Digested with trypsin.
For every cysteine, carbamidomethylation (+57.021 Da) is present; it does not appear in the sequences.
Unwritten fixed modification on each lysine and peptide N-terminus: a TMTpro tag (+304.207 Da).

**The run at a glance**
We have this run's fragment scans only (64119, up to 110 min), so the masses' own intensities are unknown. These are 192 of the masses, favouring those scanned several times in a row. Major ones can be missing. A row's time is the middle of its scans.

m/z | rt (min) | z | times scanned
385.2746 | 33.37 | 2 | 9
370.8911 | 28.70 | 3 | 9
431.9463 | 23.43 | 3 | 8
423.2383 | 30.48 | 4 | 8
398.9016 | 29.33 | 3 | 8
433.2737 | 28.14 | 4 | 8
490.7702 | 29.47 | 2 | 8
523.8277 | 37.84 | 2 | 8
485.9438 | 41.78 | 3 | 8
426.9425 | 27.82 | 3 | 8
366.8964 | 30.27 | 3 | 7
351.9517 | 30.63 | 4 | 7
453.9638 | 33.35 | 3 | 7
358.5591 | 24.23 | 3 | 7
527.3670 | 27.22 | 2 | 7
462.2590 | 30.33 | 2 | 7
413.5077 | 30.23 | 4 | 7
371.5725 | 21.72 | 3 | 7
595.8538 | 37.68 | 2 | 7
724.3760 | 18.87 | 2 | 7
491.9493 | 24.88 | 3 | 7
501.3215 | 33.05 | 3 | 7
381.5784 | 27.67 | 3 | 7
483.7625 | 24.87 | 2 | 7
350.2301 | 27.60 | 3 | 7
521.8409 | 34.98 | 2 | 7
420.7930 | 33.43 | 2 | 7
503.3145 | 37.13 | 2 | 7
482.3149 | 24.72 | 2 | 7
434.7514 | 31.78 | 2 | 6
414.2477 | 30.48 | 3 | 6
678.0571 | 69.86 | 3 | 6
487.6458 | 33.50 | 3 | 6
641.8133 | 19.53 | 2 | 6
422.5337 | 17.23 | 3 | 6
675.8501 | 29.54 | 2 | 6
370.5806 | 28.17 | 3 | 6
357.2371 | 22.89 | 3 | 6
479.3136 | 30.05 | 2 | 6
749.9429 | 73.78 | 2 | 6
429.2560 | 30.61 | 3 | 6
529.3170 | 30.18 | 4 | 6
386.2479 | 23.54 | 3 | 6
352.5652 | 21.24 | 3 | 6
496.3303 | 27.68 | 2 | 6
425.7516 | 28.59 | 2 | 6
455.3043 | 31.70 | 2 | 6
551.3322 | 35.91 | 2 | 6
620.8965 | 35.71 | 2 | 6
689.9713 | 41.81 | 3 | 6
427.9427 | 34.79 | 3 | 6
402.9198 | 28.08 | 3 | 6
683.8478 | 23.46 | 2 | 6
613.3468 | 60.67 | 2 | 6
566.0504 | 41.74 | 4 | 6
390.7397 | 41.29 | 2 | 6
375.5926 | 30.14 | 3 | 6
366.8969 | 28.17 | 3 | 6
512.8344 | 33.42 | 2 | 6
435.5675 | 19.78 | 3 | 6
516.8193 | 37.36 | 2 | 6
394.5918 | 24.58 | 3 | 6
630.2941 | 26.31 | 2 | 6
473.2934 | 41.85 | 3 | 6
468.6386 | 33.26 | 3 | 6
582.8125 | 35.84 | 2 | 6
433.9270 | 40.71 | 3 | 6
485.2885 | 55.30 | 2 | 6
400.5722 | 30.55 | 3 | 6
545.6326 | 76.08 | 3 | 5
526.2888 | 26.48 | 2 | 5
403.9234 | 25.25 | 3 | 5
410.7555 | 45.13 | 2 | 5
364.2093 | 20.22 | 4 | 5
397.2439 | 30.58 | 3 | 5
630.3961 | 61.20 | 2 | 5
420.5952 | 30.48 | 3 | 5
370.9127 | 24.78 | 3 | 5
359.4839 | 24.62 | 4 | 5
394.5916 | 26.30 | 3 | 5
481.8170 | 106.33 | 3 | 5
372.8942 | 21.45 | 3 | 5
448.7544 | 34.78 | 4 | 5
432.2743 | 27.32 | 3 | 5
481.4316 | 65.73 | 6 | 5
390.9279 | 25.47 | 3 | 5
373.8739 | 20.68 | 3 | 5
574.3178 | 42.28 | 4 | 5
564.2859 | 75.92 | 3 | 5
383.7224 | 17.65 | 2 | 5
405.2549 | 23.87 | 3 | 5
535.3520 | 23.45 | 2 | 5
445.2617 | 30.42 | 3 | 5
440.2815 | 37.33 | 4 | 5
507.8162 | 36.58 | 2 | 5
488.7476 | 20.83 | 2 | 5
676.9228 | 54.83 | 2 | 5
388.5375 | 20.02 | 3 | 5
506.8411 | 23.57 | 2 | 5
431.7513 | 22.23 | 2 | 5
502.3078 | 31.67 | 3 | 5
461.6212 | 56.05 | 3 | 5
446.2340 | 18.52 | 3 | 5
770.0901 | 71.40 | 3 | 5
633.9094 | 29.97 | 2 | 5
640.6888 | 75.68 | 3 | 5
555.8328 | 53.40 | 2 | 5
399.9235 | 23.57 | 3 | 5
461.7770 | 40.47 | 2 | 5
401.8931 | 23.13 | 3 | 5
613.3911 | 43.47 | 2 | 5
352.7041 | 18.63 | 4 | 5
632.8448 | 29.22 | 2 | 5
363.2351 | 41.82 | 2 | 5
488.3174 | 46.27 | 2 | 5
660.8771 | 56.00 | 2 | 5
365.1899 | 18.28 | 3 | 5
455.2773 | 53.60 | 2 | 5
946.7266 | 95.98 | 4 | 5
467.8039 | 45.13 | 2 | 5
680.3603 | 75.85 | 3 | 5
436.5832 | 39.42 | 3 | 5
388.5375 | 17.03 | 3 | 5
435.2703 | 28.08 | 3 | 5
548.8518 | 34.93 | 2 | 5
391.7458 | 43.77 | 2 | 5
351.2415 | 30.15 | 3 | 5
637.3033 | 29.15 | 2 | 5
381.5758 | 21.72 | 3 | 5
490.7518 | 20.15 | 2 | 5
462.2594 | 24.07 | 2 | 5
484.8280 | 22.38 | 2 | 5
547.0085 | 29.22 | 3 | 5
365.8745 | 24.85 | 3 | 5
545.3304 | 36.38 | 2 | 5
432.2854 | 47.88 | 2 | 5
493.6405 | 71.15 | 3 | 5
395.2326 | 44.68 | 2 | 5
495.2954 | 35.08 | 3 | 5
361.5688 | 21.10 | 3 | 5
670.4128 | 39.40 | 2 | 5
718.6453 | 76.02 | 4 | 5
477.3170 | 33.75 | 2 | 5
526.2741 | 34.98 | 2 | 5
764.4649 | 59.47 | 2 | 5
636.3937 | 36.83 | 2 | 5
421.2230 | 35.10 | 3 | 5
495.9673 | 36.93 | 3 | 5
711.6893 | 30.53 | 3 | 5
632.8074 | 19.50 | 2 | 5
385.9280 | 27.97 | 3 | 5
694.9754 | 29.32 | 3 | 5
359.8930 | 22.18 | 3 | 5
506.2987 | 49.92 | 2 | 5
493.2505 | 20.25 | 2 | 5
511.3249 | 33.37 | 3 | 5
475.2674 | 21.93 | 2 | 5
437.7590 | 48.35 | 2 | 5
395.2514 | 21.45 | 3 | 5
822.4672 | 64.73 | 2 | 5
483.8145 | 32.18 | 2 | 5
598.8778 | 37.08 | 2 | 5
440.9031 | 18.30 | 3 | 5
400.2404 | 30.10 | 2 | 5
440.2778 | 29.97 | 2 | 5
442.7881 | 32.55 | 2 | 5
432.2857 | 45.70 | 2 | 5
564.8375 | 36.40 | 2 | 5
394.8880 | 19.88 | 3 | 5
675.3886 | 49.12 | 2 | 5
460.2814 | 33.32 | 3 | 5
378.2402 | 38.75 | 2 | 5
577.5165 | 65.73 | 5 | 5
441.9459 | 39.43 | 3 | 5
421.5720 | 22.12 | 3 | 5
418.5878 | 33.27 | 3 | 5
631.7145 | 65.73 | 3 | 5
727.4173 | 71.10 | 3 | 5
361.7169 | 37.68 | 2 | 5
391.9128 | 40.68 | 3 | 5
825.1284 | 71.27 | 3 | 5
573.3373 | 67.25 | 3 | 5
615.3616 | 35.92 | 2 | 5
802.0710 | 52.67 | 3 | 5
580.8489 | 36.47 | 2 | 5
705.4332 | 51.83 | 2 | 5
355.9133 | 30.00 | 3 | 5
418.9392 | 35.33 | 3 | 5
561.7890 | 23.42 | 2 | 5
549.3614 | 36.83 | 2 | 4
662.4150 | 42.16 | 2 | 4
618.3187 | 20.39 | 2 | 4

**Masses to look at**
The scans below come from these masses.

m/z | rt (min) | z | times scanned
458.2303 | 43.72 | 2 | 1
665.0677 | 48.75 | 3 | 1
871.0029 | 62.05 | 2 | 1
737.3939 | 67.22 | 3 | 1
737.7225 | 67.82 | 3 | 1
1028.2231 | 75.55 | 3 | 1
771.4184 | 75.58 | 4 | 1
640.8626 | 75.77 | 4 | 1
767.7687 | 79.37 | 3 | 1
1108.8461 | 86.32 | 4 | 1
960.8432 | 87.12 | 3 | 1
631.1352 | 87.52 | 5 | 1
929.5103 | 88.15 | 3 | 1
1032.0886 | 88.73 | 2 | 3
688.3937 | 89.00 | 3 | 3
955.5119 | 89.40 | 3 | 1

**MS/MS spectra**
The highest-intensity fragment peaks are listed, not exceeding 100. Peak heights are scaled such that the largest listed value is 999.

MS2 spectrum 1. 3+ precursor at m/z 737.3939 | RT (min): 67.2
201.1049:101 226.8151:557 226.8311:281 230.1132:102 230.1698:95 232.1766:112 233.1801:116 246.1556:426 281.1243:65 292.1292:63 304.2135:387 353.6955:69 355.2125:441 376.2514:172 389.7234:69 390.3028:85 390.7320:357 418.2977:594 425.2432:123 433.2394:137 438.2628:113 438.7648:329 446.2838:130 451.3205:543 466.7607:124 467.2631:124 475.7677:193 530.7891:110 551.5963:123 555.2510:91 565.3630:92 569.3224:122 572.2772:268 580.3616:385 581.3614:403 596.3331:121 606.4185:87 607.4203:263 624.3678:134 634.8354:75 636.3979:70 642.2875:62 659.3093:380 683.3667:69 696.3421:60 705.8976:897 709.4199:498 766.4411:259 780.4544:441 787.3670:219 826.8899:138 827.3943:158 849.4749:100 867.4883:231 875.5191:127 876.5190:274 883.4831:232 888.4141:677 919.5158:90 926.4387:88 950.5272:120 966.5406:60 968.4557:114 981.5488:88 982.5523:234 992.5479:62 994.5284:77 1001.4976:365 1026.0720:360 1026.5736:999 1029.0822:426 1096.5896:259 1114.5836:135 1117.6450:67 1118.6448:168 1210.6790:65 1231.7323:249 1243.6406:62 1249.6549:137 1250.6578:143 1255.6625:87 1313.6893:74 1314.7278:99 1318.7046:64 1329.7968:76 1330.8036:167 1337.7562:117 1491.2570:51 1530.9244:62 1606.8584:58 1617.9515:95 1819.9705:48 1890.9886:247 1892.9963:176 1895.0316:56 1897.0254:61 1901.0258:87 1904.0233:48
Assigned peaks:
246.16 → y2
572.28 → y5
659.31 → y6
787.37 → y7
888.41 → y8
1001.50 → y9
1114.58 → y10
418.30 → b1
581.36 → b2
709.42 → b3
780.45 → b4
867.49 → b5
1096.59 → b7
555.25 → y5-NH3
642.29 → y6-NH3
849.47 → b5-H2O
950.53 → b6-H2O
390.30 → a1
Assignment: IYQASTQILTQSPNDAR
Posterior probability: 0.99

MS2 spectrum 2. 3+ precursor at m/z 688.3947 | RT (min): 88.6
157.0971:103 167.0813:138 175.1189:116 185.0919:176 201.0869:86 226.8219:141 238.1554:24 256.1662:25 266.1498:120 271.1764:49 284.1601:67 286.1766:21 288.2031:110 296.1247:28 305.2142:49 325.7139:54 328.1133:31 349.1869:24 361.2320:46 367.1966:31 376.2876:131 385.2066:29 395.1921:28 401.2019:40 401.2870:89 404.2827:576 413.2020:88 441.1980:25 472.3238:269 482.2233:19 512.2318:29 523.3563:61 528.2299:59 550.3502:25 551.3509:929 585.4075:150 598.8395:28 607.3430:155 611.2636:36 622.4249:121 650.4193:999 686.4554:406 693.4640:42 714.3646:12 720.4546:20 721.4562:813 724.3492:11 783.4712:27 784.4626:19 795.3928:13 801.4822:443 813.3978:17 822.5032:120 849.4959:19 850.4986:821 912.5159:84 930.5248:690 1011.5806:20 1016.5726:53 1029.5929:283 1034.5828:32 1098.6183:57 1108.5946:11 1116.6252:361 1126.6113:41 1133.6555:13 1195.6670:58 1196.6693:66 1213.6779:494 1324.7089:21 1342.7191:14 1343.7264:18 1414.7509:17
Assigned peaks:
175.12 → y1
288.20 → y2
401.29 → y3
472.32 → y4
585.41 → y5
686.46 → y6
801.48 → y7
930.52 → y8
1029.59 → y9
1116.63 → y10
1213.68 → y11
607.34 → y11(2+)
1342.72 → y12
404.28 → b1
551.35 → b2
650.42 → b3
721.46 → b4
850.50 → b5
1034.58 → b7
1133.66 → b8
271.18 → y2-NH3
783.47 → y7-H2O
784.46 → y7-NH3
912.52 → y8-H2O
1011.58 → y9-H2O
1098.62 → y10-H2O
1195.67 → y11-H2O
1324.71 → y12-H2O
1016.57 → b7-H2O
376.29 → a1
523.36 → a2
622.42 → a3
693.46 → a4
822.50 → a5
157.10 → int(PS-CO)
167.08 → int(PS-H2O)
185.09 → int(PS)
201.09 → int(AE)
266.15 → int(PSV-H2O)
284.16 → int(PSV)
286.18 → int(TIA)
401.20 → int(DTIA)
413.20 → int(EPSV)
528.23 → int(PSVED)
305.21 → whole tag
1196.67 → y11-H2O iso1
1343.73 → y12 iso1
Assignment: VFVAEPSVEDTIAILR
Posterior probability: 0.99

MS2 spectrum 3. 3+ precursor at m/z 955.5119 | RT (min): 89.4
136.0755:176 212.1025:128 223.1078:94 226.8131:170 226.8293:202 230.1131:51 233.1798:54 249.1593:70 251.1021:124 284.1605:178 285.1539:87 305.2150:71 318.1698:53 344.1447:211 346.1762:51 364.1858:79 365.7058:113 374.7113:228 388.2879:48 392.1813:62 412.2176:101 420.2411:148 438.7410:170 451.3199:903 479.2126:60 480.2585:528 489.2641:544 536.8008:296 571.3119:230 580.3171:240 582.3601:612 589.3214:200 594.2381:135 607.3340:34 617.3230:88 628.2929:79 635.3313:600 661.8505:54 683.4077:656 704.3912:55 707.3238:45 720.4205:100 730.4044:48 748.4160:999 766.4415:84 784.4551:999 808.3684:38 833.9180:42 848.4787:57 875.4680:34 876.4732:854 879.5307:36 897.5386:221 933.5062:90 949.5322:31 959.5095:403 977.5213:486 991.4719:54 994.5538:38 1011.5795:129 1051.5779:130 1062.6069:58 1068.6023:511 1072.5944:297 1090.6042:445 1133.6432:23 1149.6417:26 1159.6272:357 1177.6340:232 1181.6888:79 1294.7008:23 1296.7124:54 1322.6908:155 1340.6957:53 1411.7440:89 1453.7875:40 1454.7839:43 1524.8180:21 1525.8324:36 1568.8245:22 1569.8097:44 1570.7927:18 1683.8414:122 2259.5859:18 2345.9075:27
Assigned peaks:
451.32 → y1
582.36 → y2
683.41 → y3
784.46 → y4
897.54 → y5
1011.58 → y6
1068.60 → y7
1181.69 → y8
1296.71 → y9
1411.74 → y10
1524.82 → y11
420.24 → b1
635.33 → b3
748.42 → b4
876.47 → b5
977.52 → b6
1090.60 → b7
1177.63 → b8
1340.70 → b9
1453.79 → b10
1568.82 → b11
1683.84 → b12
766.44 → y4-H2O
879.53 → y5-H2O
994.55 → y6-NH3
1051.58 → y7-NH3
617.32 → b3-H2O
730.40 → b4-H2O
959.51 → b6-H2O
1072.59 → b7-H2O
1159.63 → b8-H2O
1322.69 → b9-H2O
607.33 → a3
720.42 → a4
848.48 → a5
949.53 → a6
1062.61 → a7
1149.64 → a8
212.10 → int(QT-H2O)
223.11 → int(SY-CO)
230.11 → int(QT)
251.10 → int(SY)
285.15 → int(IGN)
344.14 → int(LDD)
346.18 → int(ISY-H2O)
364.19 → int(ISY)
392.18 → int(YLD)
479.21 → int(SYLD)
136.08 → immonium Y
305.22 → whole tag
1454.78 → b10 iso1
1525.83 → y11 iso1
Assignment: DNTLQTISYLDDIGNLTTMK
Posterior probability: 0.99

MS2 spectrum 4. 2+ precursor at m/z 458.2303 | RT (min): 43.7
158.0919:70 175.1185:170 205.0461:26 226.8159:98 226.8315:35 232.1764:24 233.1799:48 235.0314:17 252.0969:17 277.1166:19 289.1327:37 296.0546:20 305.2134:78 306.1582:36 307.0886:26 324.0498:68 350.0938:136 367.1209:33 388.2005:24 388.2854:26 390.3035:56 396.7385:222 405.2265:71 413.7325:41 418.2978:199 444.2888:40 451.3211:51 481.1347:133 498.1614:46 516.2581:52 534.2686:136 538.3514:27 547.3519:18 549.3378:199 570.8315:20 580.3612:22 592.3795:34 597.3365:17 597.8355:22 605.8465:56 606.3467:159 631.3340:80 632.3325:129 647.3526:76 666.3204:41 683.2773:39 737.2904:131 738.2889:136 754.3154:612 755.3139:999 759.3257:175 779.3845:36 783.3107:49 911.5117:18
Assigned peaks: none made
Assignment: unidentified

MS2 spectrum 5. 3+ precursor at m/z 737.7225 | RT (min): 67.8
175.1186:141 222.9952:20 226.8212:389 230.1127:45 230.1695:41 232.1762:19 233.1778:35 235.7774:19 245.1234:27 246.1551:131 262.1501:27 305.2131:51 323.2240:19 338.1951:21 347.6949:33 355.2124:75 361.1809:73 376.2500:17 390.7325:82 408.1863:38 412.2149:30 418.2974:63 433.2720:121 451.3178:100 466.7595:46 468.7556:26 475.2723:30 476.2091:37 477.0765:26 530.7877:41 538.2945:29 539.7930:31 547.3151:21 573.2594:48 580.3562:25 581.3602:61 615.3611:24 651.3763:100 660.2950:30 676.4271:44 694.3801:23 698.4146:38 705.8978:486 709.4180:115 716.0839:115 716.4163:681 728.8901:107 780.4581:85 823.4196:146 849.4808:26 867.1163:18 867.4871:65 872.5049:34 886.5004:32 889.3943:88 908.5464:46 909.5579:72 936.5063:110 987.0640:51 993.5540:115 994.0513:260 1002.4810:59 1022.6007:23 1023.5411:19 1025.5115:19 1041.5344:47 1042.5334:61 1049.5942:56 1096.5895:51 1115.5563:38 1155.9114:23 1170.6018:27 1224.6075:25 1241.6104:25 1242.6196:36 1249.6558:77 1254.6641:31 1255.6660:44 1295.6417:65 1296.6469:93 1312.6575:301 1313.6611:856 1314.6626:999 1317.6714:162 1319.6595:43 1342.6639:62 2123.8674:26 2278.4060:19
Compared with scan 1, the neutral mass is about 0.99 Da heavier. Recurring here: that scan's b1, b2, b3, b4, b5, b7 and y2. Shifted by that mass: scan 1's y5 to 573.26, y6 to 660.30, y8 to 889.39, y9 to 1002.48, y10 to 1115.56.
Assigned peaks:
175.12 → y1
246.16 → y2
361.18 → y3
476.21 → y4
573.26 → y5
660.30 → y6
889.39 → y8
1002.48 → y9
1115.56 → y10
418.30 → b1
581.36 → b2
709.42 → b3
780.46 → b4
867.49 → b5
1096.59 → b7
849.48 → b5-H2O
305.21 → whole tag
Assignment: IYQASTQILTQSPN[Deamidated]DAR
Posterior probability: 0.90

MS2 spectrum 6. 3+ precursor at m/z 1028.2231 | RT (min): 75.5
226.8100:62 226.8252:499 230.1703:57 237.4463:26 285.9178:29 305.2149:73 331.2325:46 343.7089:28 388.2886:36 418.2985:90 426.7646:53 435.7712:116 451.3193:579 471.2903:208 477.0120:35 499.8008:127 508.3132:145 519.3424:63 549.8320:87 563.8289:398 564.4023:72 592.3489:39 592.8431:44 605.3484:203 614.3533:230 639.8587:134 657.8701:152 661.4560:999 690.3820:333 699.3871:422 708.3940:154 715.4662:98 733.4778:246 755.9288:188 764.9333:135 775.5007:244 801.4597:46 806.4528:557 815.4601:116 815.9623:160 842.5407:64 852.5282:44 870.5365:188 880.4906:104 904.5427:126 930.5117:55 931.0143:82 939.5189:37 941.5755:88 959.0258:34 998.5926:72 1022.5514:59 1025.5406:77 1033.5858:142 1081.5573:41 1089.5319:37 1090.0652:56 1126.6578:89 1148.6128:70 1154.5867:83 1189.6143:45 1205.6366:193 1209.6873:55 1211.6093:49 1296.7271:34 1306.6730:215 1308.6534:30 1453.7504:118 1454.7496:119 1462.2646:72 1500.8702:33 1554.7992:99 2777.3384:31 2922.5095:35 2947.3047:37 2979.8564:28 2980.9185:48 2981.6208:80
Assigned peaks:
451.32 → y1
564.40 → y2
661.46 → y3
331.23 → y3(2+)
775.50 → y4
904.54 → y5
1033.59 → y6
1148.61 → y7
1205.64 → y8
1306.67 → y9
1453.75 → y10
1554.80 → y11
418.30 → b1
519.34 → b2
733.48 → b4
870.54 → b5
435.77 → b5(2+)
941.58 → b6
471.29 → b6(2+)
998.59 → b7
499.80 → b7(2+)
1126.66 → b8
563.83 → b8(2+)
614.35 → b9(2+)
657.87 → b10(2+)
708.39 → b11(2+)
764.93 → b12(2+)
815.46 → b13(2+)
939.52 → b15(2+)
1025.54 → b17(2+)
1090.07 → b18(2+)
1154.59 → b19(2+)
1211.61 → b20(2+)
715.47 → b4-H2O
852.53 → b5-H2O
426.76 → b5-H2O(2+)
1209.69 → b9-H2O
605.35 → b9-H2O(2+)
1296.73 → b10-H2O
699.39 → b11-H2O(2+)
755.93 → b12-H2O(2+)
806.45 → b13-H2O(2+)
930.51 → b15-H2O(2+)
959.03 → b16-H2O(2+)
1081.56 → b18-NH3(2+)
842.54 → a5
1022.55 → prec-NH3(3+)
305.21 → whole tag
815.96 → b13(2+) iso1
931.01 → b15-H2O(2+) iso1
1454.75 → y10 iso1
Assignment: LTLTHAGQTSTLTFTGDEENPLK
Posterior probability: 0.99

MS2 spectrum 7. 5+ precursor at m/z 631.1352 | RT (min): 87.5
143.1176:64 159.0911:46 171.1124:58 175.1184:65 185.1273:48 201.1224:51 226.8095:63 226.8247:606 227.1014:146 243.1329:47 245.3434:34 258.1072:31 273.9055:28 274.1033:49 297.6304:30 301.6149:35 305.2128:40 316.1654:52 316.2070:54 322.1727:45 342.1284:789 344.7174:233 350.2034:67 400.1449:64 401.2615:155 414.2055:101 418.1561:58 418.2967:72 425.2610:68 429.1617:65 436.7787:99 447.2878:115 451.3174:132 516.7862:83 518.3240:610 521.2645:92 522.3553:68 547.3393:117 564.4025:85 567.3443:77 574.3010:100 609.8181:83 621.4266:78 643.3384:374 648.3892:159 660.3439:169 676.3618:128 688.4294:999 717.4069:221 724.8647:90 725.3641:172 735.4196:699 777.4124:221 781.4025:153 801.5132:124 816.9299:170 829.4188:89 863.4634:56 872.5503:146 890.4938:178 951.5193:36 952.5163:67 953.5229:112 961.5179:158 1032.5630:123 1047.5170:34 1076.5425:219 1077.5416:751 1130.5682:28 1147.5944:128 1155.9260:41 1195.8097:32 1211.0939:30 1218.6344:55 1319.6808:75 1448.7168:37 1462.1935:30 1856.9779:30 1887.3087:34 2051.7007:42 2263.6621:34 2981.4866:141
Assigned peaks:
175.12 → y1
425.26 → y3
676.36 → y5
777.41 → y6
890.49 → y7
1032.56 → y9
516.79 → y9(2+)
1147.59 → y10
574.30 → y10(2+)
1218.63 → y11
609.82 → y11(2+)
1319.68 → y12
660.34 → y12(2+)
1448.72 → y13
724.86 → y13(2+)
781.40 → y14(2+)
816.93 → y15(2+)
447.29 → b2
518.32 → b3
688.43 → b5
801.51 → b6
872.55 → b7
1130.57 → y10-NH3
258.11 → int(ADA)
274.10 → int(GTD)
316.17 → int(IAM)
305.21 → whole tag
Assignment: AAAIGIAMGSGTDVALETADAALTHNHLR
Posterior probability: 0.99

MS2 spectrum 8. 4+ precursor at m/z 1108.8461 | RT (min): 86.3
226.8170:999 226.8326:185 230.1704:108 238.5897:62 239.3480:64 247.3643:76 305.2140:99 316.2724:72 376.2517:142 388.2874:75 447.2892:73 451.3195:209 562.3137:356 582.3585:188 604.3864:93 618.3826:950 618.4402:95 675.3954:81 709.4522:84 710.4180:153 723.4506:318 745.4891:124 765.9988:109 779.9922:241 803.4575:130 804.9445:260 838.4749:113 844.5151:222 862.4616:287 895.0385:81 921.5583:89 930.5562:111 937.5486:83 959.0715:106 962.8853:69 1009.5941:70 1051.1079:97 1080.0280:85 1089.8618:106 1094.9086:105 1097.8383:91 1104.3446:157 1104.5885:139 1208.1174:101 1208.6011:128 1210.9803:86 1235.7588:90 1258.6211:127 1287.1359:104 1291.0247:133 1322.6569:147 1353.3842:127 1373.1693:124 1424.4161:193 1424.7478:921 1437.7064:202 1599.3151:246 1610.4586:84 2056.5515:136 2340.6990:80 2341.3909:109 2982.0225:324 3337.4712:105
Assigned peaks:
451.32 → y1
582.36 → y2
710.42 → y3
838.47 → y4
937.55 → y5
804.94 → y10(2+)
862.46 → y11(2+)
1258.62 → y19(2+)
1287.14 → y20(2+)
1322.66 → y21(2+)
1373.17 → y22(2+)
1437.71 → y23(2+)
1599.32 → y26(2+)
1291.02 → y29(3+)
376.25 → b1
447.29 → b2
562.31 → b3
675.40 → b4
803.46 → b5
1235.76 → b6
618.38 → b6(2+)
723.45 → b8(2+)
779.99 → b9(2+)
844.52 → b10(2+)
895.04 → b11(2+)
930.56 → b12(2+)
959.07 → b13(2+)
1009.59 → b14(2+)
921.56 → b12-H2O(2+)
1051.11 → b15-H2O(2+)
1104.34 → prec-H2O(4+)
1104.59 → prec-NH3(4+)
305.21 → whole tag
Assignment: AADIQKPLIETAGTTVGSMTDDRWDTLVQQMK
Posterior probability: 0.99

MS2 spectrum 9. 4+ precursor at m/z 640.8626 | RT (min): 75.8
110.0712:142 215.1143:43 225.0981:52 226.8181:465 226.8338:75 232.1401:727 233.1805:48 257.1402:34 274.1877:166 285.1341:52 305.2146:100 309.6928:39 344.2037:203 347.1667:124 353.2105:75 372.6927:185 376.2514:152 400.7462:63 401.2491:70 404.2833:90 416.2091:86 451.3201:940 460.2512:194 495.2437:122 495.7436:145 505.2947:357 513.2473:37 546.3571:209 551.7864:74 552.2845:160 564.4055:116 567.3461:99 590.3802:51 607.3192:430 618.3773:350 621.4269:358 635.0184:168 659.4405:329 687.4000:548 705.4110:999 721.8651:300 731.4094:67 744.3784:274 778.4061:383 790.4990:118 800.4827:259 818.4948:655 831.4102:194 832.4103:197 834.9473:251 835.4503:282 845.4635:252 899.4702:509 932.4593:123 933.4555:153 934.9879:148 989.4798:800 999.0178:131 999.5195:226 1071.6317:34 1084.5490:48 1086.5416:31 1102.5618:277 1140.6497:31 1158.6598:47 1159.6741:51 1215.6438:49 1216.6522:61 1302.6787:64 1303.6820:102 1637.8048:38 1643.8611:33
Assigned peaks:
451.32 → y1
564.41 → y2
621.43 → y3
404.28 → b1
567.35 → b2
721.87 → b10(2+)
778.41 → b11(2+)
834.95 → b12(2+)
899.47 → b13(2+)
934.99 → b14(2+)
999.02 → b16(2+)
305.21 → whole tag
835.45 → b12(2+) iso1
999.52 → b16(2+) iso1
Assignment: VYYGDASRPEILEAAGIK
Posterior probability: 0.99
Likely also present: AELSLIGTSHFIDGR/3 at m/z 640.69, with y2 232.14, y3 347.17, y4 460.25, b2 505.29, y5 607.32, b3 618.38, b4 705.41, y6 744.38, b5 818.49, y7 831.41, y8 932.46, y9 989.48, y10 1102.56, y11 1215.64, y12 1302.68

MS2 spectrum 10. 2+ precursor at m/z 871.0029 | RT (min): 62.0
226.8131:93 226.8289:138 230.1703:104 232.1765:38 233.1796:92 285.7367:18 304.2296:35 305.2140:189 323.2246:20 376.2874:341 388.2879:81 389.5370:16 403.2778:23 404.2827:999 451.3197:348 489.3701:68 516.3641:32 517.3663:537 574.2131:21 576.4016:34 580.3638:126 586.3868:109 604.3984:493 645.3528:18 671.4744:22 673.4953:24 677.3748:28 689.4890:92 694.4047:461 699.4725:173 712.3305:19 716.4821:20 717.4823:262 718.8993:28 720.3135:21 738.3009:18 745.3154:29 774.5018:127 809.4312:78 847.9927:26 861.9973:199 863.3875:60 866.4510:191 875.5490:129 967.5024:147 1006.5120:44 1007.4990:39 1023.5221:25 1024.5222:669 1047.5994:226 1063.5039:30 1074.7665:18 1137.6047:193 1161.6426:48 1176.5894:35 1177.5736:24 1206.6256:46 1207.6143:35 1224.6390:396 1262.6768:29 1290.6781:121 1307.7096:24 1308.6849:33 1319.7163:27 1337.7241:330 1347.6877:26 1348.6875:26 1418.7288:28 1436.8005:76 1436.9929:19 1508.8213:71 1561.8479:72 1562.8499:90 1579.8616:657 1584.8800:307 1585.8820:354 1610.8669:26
Assigned peaks:
451.32 → y1
580.36 → y2
694.40 → y3
809.43 → y4
866.45 → y5
967.50 → y6
1024.52 → y7
1137.60 → y8
1224.64 → y9
1337.72 → y10
404.28 → b1
517.37 → b2
604.40 → b3
717.48 → b4
774.50 → b5
875.55 → b6
1047.60 → b8
1161.64 → b9
1290.68 → b10
677.37 → y3-NH3
1006.51 → y7-H2O
1007.50 → y7-NH3
1206.63 → y9-H2O
1207.61 → y9-NH3
1319.72 → y10-H2O
586.39 → b3-H2O
699.47 → b4-H2O
376.29 → a1
489.37 → a2
576.40 → a3
689.49 → a4
862.00 → prec-H2O(2+)
305.21 → whole tag
Assignment: VISIGTGDNEK
Posterior probability: 0.99

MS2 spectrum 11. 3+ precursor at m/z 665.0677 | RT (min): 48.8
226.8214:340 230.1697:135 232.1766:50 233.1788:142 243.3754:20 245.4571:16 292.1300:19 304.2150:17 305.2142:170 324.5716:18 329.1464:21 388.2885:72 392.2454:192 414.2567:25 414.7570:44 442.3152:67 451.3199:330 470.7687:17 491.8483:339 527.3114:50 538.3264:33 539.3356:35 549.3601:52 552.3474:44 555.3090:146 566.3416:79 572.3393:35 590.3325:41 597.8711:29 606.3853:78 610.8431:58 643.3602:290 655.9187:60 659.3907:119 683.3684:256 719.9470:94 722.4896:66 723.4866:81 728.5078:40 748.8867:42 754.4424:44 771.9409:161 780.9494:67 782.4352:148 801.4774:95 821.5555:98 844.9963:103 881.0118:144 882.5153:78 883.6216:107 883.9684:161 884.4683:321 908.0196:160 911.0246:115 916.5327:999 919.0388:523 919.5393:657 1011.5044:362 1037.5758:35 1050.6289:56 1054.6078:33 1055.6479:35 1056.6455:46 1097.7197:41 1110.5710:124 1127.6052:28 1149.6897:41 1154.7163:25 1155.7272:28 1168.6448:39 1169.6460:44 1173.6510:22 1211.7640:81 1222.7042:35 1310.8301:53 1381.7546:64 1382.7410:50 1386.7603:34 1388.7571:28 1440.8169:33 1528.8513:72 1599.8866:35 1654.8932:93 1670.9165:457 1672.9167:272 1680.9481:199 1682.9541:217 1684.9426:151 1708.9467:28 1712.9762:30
Assigned peaks:
451.32 → y1
883.62 → y2
442.32 → y2(2+)
491.85 → y3(2+)
1097.72 → y4
549.36 → y4(2+)
1211.76 → y5
606.39 → y5(2+)
1310.83 → y6
655.92 → y6(2+)
719.95 → y7(2+)
801.48 → y8(2+)
392.25 → b1
555.31 → b2
683.37 → b3
782.44 → b4
1011.50 → b6
1110.57 → b7
771.94 → b8(2+)
597.87 → y5-NH3(2+)
527.31 → a2
754.44 → a4
659.39 → prec-NH3(3+)
329.15 → int(VND)
305.21 → whole tag
Assignment: SYQVNDVKK
Posterior probability: 0.99

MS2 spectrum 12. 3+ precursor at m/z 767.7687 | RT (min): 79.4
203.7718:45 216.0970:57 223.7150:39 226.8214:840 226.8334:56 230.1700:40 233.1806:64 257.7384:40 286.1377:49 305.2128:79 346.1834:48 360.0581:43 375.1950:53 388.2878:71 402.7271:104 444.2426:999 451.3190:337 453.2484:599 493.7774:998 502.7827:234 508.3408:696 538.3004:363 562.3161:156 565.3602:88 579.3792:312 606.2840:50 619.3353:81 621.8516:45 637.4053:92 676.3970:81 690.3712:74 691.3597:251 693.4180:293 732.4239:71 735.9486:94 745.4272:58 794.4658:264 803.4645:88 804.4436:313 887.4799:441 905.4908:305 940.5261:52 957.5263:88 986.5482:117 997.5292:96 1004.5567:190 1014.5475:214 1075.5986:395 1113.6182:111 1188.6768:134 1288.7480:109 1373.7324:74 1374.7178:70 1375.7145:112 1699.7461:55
Assigned peaks:
451.32 → y1
508.34 → y2
579.38 → y3
693.42 → y4
794.47 → y5
957.53 → y6
1014.55 → y7
1113.62 → y8
562.32 → b2
691.36 → b3
804.44 → b4
905.49 → b5
1004.56 → b6
1075.60 → b7
1188.68 → b8
676.40 → y4-NH3
997.53 → y7-NH3
887.48 → b5-H2O
986.55 → b6-H2O
216.10 → int(TN)
305.21 → whole tag
Assignment: EQELTVALVGYTNAGK
Posterior probability: 0.99

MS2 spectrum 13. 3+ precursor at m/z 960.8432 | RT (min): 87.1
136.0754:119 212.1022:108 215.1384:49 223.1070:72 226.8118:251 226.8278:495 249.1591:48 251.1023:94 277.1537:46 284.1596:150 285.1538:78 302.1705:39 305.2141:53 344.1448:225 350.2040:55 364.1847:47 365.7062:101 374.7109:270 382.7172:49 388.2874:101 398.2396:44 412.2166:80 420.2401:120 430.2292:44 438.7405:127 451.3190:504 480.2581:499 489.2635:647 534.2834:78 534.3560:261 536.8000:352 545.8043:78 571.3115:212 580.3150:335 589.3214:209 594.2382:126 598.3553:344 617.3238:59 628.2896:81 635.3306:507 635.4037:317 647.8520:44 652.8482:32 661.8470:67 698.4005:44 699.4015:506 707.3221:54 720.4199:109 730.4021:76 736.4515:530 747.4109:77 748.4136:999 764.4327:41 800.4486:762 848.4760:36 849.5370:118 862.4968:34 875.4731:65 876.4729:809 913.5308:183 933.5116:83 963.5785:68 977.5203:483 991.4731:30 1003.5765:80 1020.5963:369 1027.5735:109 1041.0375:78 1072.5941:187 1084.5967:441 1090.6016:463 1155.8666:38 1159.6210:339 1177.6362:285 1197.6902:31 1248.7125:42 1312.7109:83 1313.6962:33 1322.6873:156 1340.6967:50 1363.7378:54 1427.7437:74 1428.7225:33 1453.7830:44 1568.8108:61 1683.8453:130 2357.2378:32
Against scan 3, this peptide measures about 15.99 Da heavier. The peaks in common include scan 3's b6, b7, b8, b9, b10, b11, b12 and y1. Shifted by that mass: scan 3's y2 to 598.36, y3 to 699.40, y4 to 800.45, y5 to 913.53, y6 to 1027.57.
Assigned peaks:
451.32 → y1
598.36 → y2
699.40 → y3
350.20 → y3(2+)
800.45 → y4
913.53 → y5
1027.57 → y6
1084.60 → y7
1197.69 → y8
1312.71 → y9
1427.74 → y10
420.24 → b1
534.28 → b2
635.33 → b3
748.41 → b4
876.47 → b5
977.52 → b6
1090.60 → b7
1177.64 → b8
1340.70 → b9
1453.78 → b10
1568.81 → b11
1683.85 → b12
534.36 → y2-CH4SO
635.40 → y3-CH4SO
736.45 → y4-CH4SO
849.54 → y5-CH4SO
963.58 → y6-CH4SO
1020.60 → y7-CH4SO
1248.71 → y9-CH4SO
647.85 → y9-H2O(2+)
1363.74 → y10-CH4SO
617.32 → b3-H2O
730.40 → b4-H2O
1072.59 → b7-H2O
1159.62 → b8-H2O
1322.69 → b9-H2O
720.42 → a4
848.48 → a5
215.14 → int(TL)
223.11 → int(SY-CO)
249.16 → int(YL-CO)
251.10 → int(SY)
277.15 → int(YL)
284.16 → int(TIS-H2O)
285.15 → int(IGN)
302.17 → int(TIS)
344.14 → int(LDD)
364.18 → int(ISY)
398.24 → int(IGNL)
430.23 → int(QTIS)
136.08 → immonium Y
305.21 → whole tag
Assignment: DNTLQTISYLDDIGNLTTM[Oxidation]K
Posterior probability: 0.99

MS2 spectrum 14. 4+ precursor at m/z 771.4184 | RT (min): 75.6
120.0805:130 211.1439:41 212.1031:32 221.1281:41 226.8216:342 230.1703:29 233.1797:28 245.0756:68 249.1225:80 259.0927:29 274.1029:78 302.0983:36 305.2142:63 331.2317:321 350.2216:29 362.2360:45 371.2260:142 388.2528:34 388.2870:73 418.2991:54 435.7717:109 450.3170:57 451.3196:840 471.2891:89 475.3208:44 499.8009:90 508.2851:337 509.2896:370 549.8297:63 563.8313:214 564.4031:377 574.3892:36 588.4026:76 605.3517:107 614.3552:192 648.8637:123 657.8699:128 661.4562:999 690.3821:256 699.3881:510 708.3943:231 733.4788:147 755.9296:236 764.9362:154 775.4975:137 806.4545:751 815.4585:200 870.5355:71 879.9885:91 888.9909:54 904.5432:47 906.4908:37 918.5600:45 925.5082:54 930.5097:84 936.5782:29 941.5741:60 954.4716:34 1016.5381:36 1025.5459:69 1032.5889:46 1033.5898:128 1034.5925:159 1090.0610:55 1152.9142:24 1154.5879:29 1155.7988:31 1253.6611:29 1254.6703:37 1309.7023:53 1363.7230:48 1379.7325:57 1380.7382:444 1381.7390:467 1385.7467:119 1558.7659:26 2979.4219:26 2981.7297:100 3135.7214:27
Same neutral mass as scan 6, at another charge and at about the same time. Recurring here: scan 6's b19(2+), y1, y2, y3, y3(2+), y4, y5 and y6.
Assigned peaks:
451.32 → y1
564.40 → y2
661.46 → y3
331.23 → y3(2+)
775.50 → y4
388.25 → y4(2+)
904.54 → y5
1033.59 → y6
418.30 → b1
733.48 → b4
870.54 → b5
435.77 → b5(2+)
941.57 → b6
471.29 → b6(2+)
499.80 → b7(2+)
563.83 → b8(2+)
614.36 → b9(2+)
657.87 → b10(2+)
708.39 → b11(2+)
764.94 → b12(2+)
815.46 → b13(2+)
888.99 → b14(2+)
1025.55 → b17(2+)
1090.06 → b18(2+)
1154.59 → b19(2+)
508.29 → y6-H2O(2+)
605.35 → b9-H2O(2+)
648.86 → b10-H2O(2+)
699.39 → b11-H2O(2+)
755.93 → b12-H2O(2+)
806.45 → b13-H2O(2+)
879.99 → b14-H2O(2+)
930.51 → b15-H2O(2+)
211.14 → int(PL)
212.10 → int(NP)
221.13 → int(TF-CO)
245.08 → int(DE)
249.12 → int(TF)
259.09 → int(EE)
274.10 → int(TGD)
302.10 → int(GDE)
120.08 → immonium F
305.21 → whole tag
1034.59 → y6 iso1
Assignment: LTLTHAGQTSTLTFTGDEENPLK
Posterior probability: 0.99

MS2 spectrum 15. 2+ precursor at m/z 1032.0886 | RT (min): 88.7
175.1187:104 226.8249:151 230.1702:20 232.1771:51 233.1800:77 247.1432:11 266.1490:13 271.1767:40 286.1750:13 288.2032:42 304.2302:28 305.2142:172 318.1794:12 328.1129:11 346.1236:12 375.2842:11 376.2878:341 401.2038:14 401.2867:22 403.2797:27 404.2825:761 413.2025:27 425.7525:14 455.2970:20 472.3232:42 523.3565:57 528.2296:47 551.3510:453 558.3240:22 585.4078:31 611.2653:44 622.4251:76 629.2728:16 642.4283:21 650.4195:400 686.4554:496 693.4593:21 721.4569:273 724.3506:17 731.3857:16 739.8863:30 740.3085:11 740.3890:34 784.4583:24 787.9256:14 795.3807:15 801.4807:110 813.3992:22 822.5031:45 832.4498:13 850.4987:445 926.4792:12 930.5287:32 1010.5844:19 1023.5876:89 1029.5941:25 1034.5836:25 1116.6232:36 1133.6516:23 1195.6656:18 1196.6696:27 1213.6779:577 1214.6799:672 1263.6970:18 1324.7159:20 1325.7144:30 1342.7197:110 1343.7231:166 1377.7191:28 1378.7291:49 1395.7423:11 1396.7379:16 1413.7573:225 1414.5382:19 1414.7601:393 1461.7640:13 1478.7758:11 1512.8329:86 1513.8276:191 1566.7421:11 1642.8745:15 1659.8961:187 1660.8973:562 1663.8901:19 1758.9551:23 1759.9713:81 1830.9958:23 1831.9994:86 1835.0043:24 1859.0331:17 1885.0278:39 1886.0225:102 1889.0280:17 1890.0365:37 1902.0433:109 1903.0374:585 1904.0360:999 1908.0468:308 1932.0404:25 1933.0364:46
The same neutral mass as scan 2, in a different charge state and at about the same time. Recurring here: that scan's y5, y6, y7, y8, y9, y10, y11 and y12.
Assigned peaks:
175.12 → y1
288.20 → y2
401.29 → y3
472.32 → y4
585.41 → y5
686.46 → y6
801.48 → y7
930.53 → y8
1029.59 → y9
1116.62 → y10
1213.68 → y11
1342.72 → y12
1413.76 → y13
1512.83 → y14
1659.90 → y15
404.28 → b1
551.35 → b2
650.42 → b3
721.46 → b4
850.50 → b5
1034.58 → b7
1133.65 → b8
1377.72 → b10
1478.78 → b11
271.18 → y2-NH3
455.30 → y4-NH3
784.46 → y7-NH3
1195.67 → y11-H2O
1324.72 → y12-H2O
1395.74 → y13-H2O
1396.74 → y13-NH3
1642.87 → y15-NH3
376.29 → a1
523.36 → a2
622.43 → a3
693.46 → a4
822.50 → a5
247.14 → int(FV)
286.18 → int(TIA)
318.18 → int(FVA)
328.11 → int(EDT-H2O)
346.12 → int(EDT)
401.20 → int(DTIA)
413.20 → int(EPSV)
528.23 → int(PSVED)
629.27 → int(PSVEDT)
305.21 → whole tag
1196.67 → y11-H2O iso1
1214.68 → y11 iso1
1325.71 → y12-H2O iso1
1343.72 → y12 iso1
Assignment: VFVAEPSVEDTIAILR
Posterior probability: 0.99

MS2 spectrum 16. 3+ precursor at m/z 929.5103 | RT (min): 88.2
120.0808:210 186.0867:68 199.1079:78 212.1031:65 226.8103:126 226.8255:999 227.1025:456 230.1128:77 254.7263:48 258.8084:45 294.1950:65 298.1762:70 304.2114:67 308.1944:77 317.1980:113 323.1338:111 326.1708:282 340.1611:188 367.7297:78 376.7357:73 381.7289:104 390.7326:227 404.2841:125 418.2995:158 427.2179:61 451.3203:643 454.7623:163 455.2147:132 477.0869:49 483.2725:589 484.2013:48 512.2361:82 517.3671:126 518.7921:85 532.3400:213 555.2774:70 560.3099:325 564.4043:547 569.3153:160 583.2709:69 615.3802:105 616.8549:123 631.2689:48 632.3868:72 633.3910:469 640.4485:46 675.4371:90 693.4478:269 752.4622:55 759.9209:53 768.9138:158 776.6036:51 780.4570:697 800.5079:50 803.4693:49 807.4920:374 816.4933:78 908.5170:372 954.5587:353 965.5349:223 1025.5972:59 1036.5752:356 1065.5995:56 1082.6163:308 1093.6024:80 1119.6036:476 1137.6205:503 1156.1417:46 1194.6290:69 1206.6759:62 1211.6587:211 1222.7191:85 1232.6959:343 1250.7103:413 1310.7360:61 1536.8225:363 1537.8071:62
Assigned peaks:
451.32 → y1
564.40 → y2
693.45 → y3
807.49 → y4
954.56 → y5
1025.60 → y6
1082.62 → y7
1211.66 → y8
1310.74 → y9
1536.82 → y11
768.91 → y11(2+)
418.30 → b1
532.34 → b2
633.39 → b3
780.46 → b4
908.52 → b5
965.53 → b6
1036.58 → b7
1137.62 → b8
1250.71 → b9
675.44 → y3-H2O
1065.60 → y7-NH3
1194.63 → y8-NH3
615.38 → b3-H2O
1119.60 → b8-H2O
1232.70 → b9-H2O
752.46 → a4
1222.72 → a9
186.09 → int(QG)
199.11 → int(PE-CO)
212.10 → int(GAT-H2O)
227.10 → int(PE)
230.11 → int(GAT)
326.17 → int(PEV)
455.21 → int(PEVE)
512.24 → int(PEVEG)
583.27 → int(PEVEGA)
120.08 → immonium F
Assignment: INTFQGATLPEVEGAFNELK
Posterior probability: 0.99

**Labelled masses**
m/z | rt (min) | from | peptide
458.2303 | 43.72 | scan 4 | no label
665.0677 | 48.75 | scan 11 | SYQVNDVKK
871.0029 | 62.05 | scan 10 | VISIGTGDNEK
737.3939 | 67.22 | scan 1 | IYQASTQILTQSPNDAR
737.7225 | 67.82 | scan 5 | IYQASTQILTQSPN[Deamidated]DAR
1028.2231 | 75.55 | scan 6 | LTLTHAGQTSTLTFTGDEENPLK
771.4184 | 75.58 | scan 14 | LTLTHAGQTSTLTFTGDEENPLK
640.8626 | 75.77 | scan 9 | VYYGDASRPEILEAAGIK
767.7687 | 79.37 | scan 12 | EQELTVALVGYTNAGK
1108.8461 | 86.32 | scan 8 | AADIQKPLIETAGTTVGSMTDDRWDTLVQQMK
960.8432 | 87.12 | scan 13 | DNTLQTISYLDDIGNLTTM[Oxidation]K
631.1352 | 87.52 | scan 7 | AAAIGIAMGSGTDVALETADAALTHNHLR
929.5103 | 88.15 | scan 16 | INTFQGATLPEVEGAFNELK
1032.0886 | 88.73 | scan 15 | VFVAEPSVEDTIAILR
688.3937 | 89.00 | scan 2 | VFVAEPSVEDTIAILR
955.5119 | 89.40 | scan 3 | DNTLQTISYLDDIGNLTTMK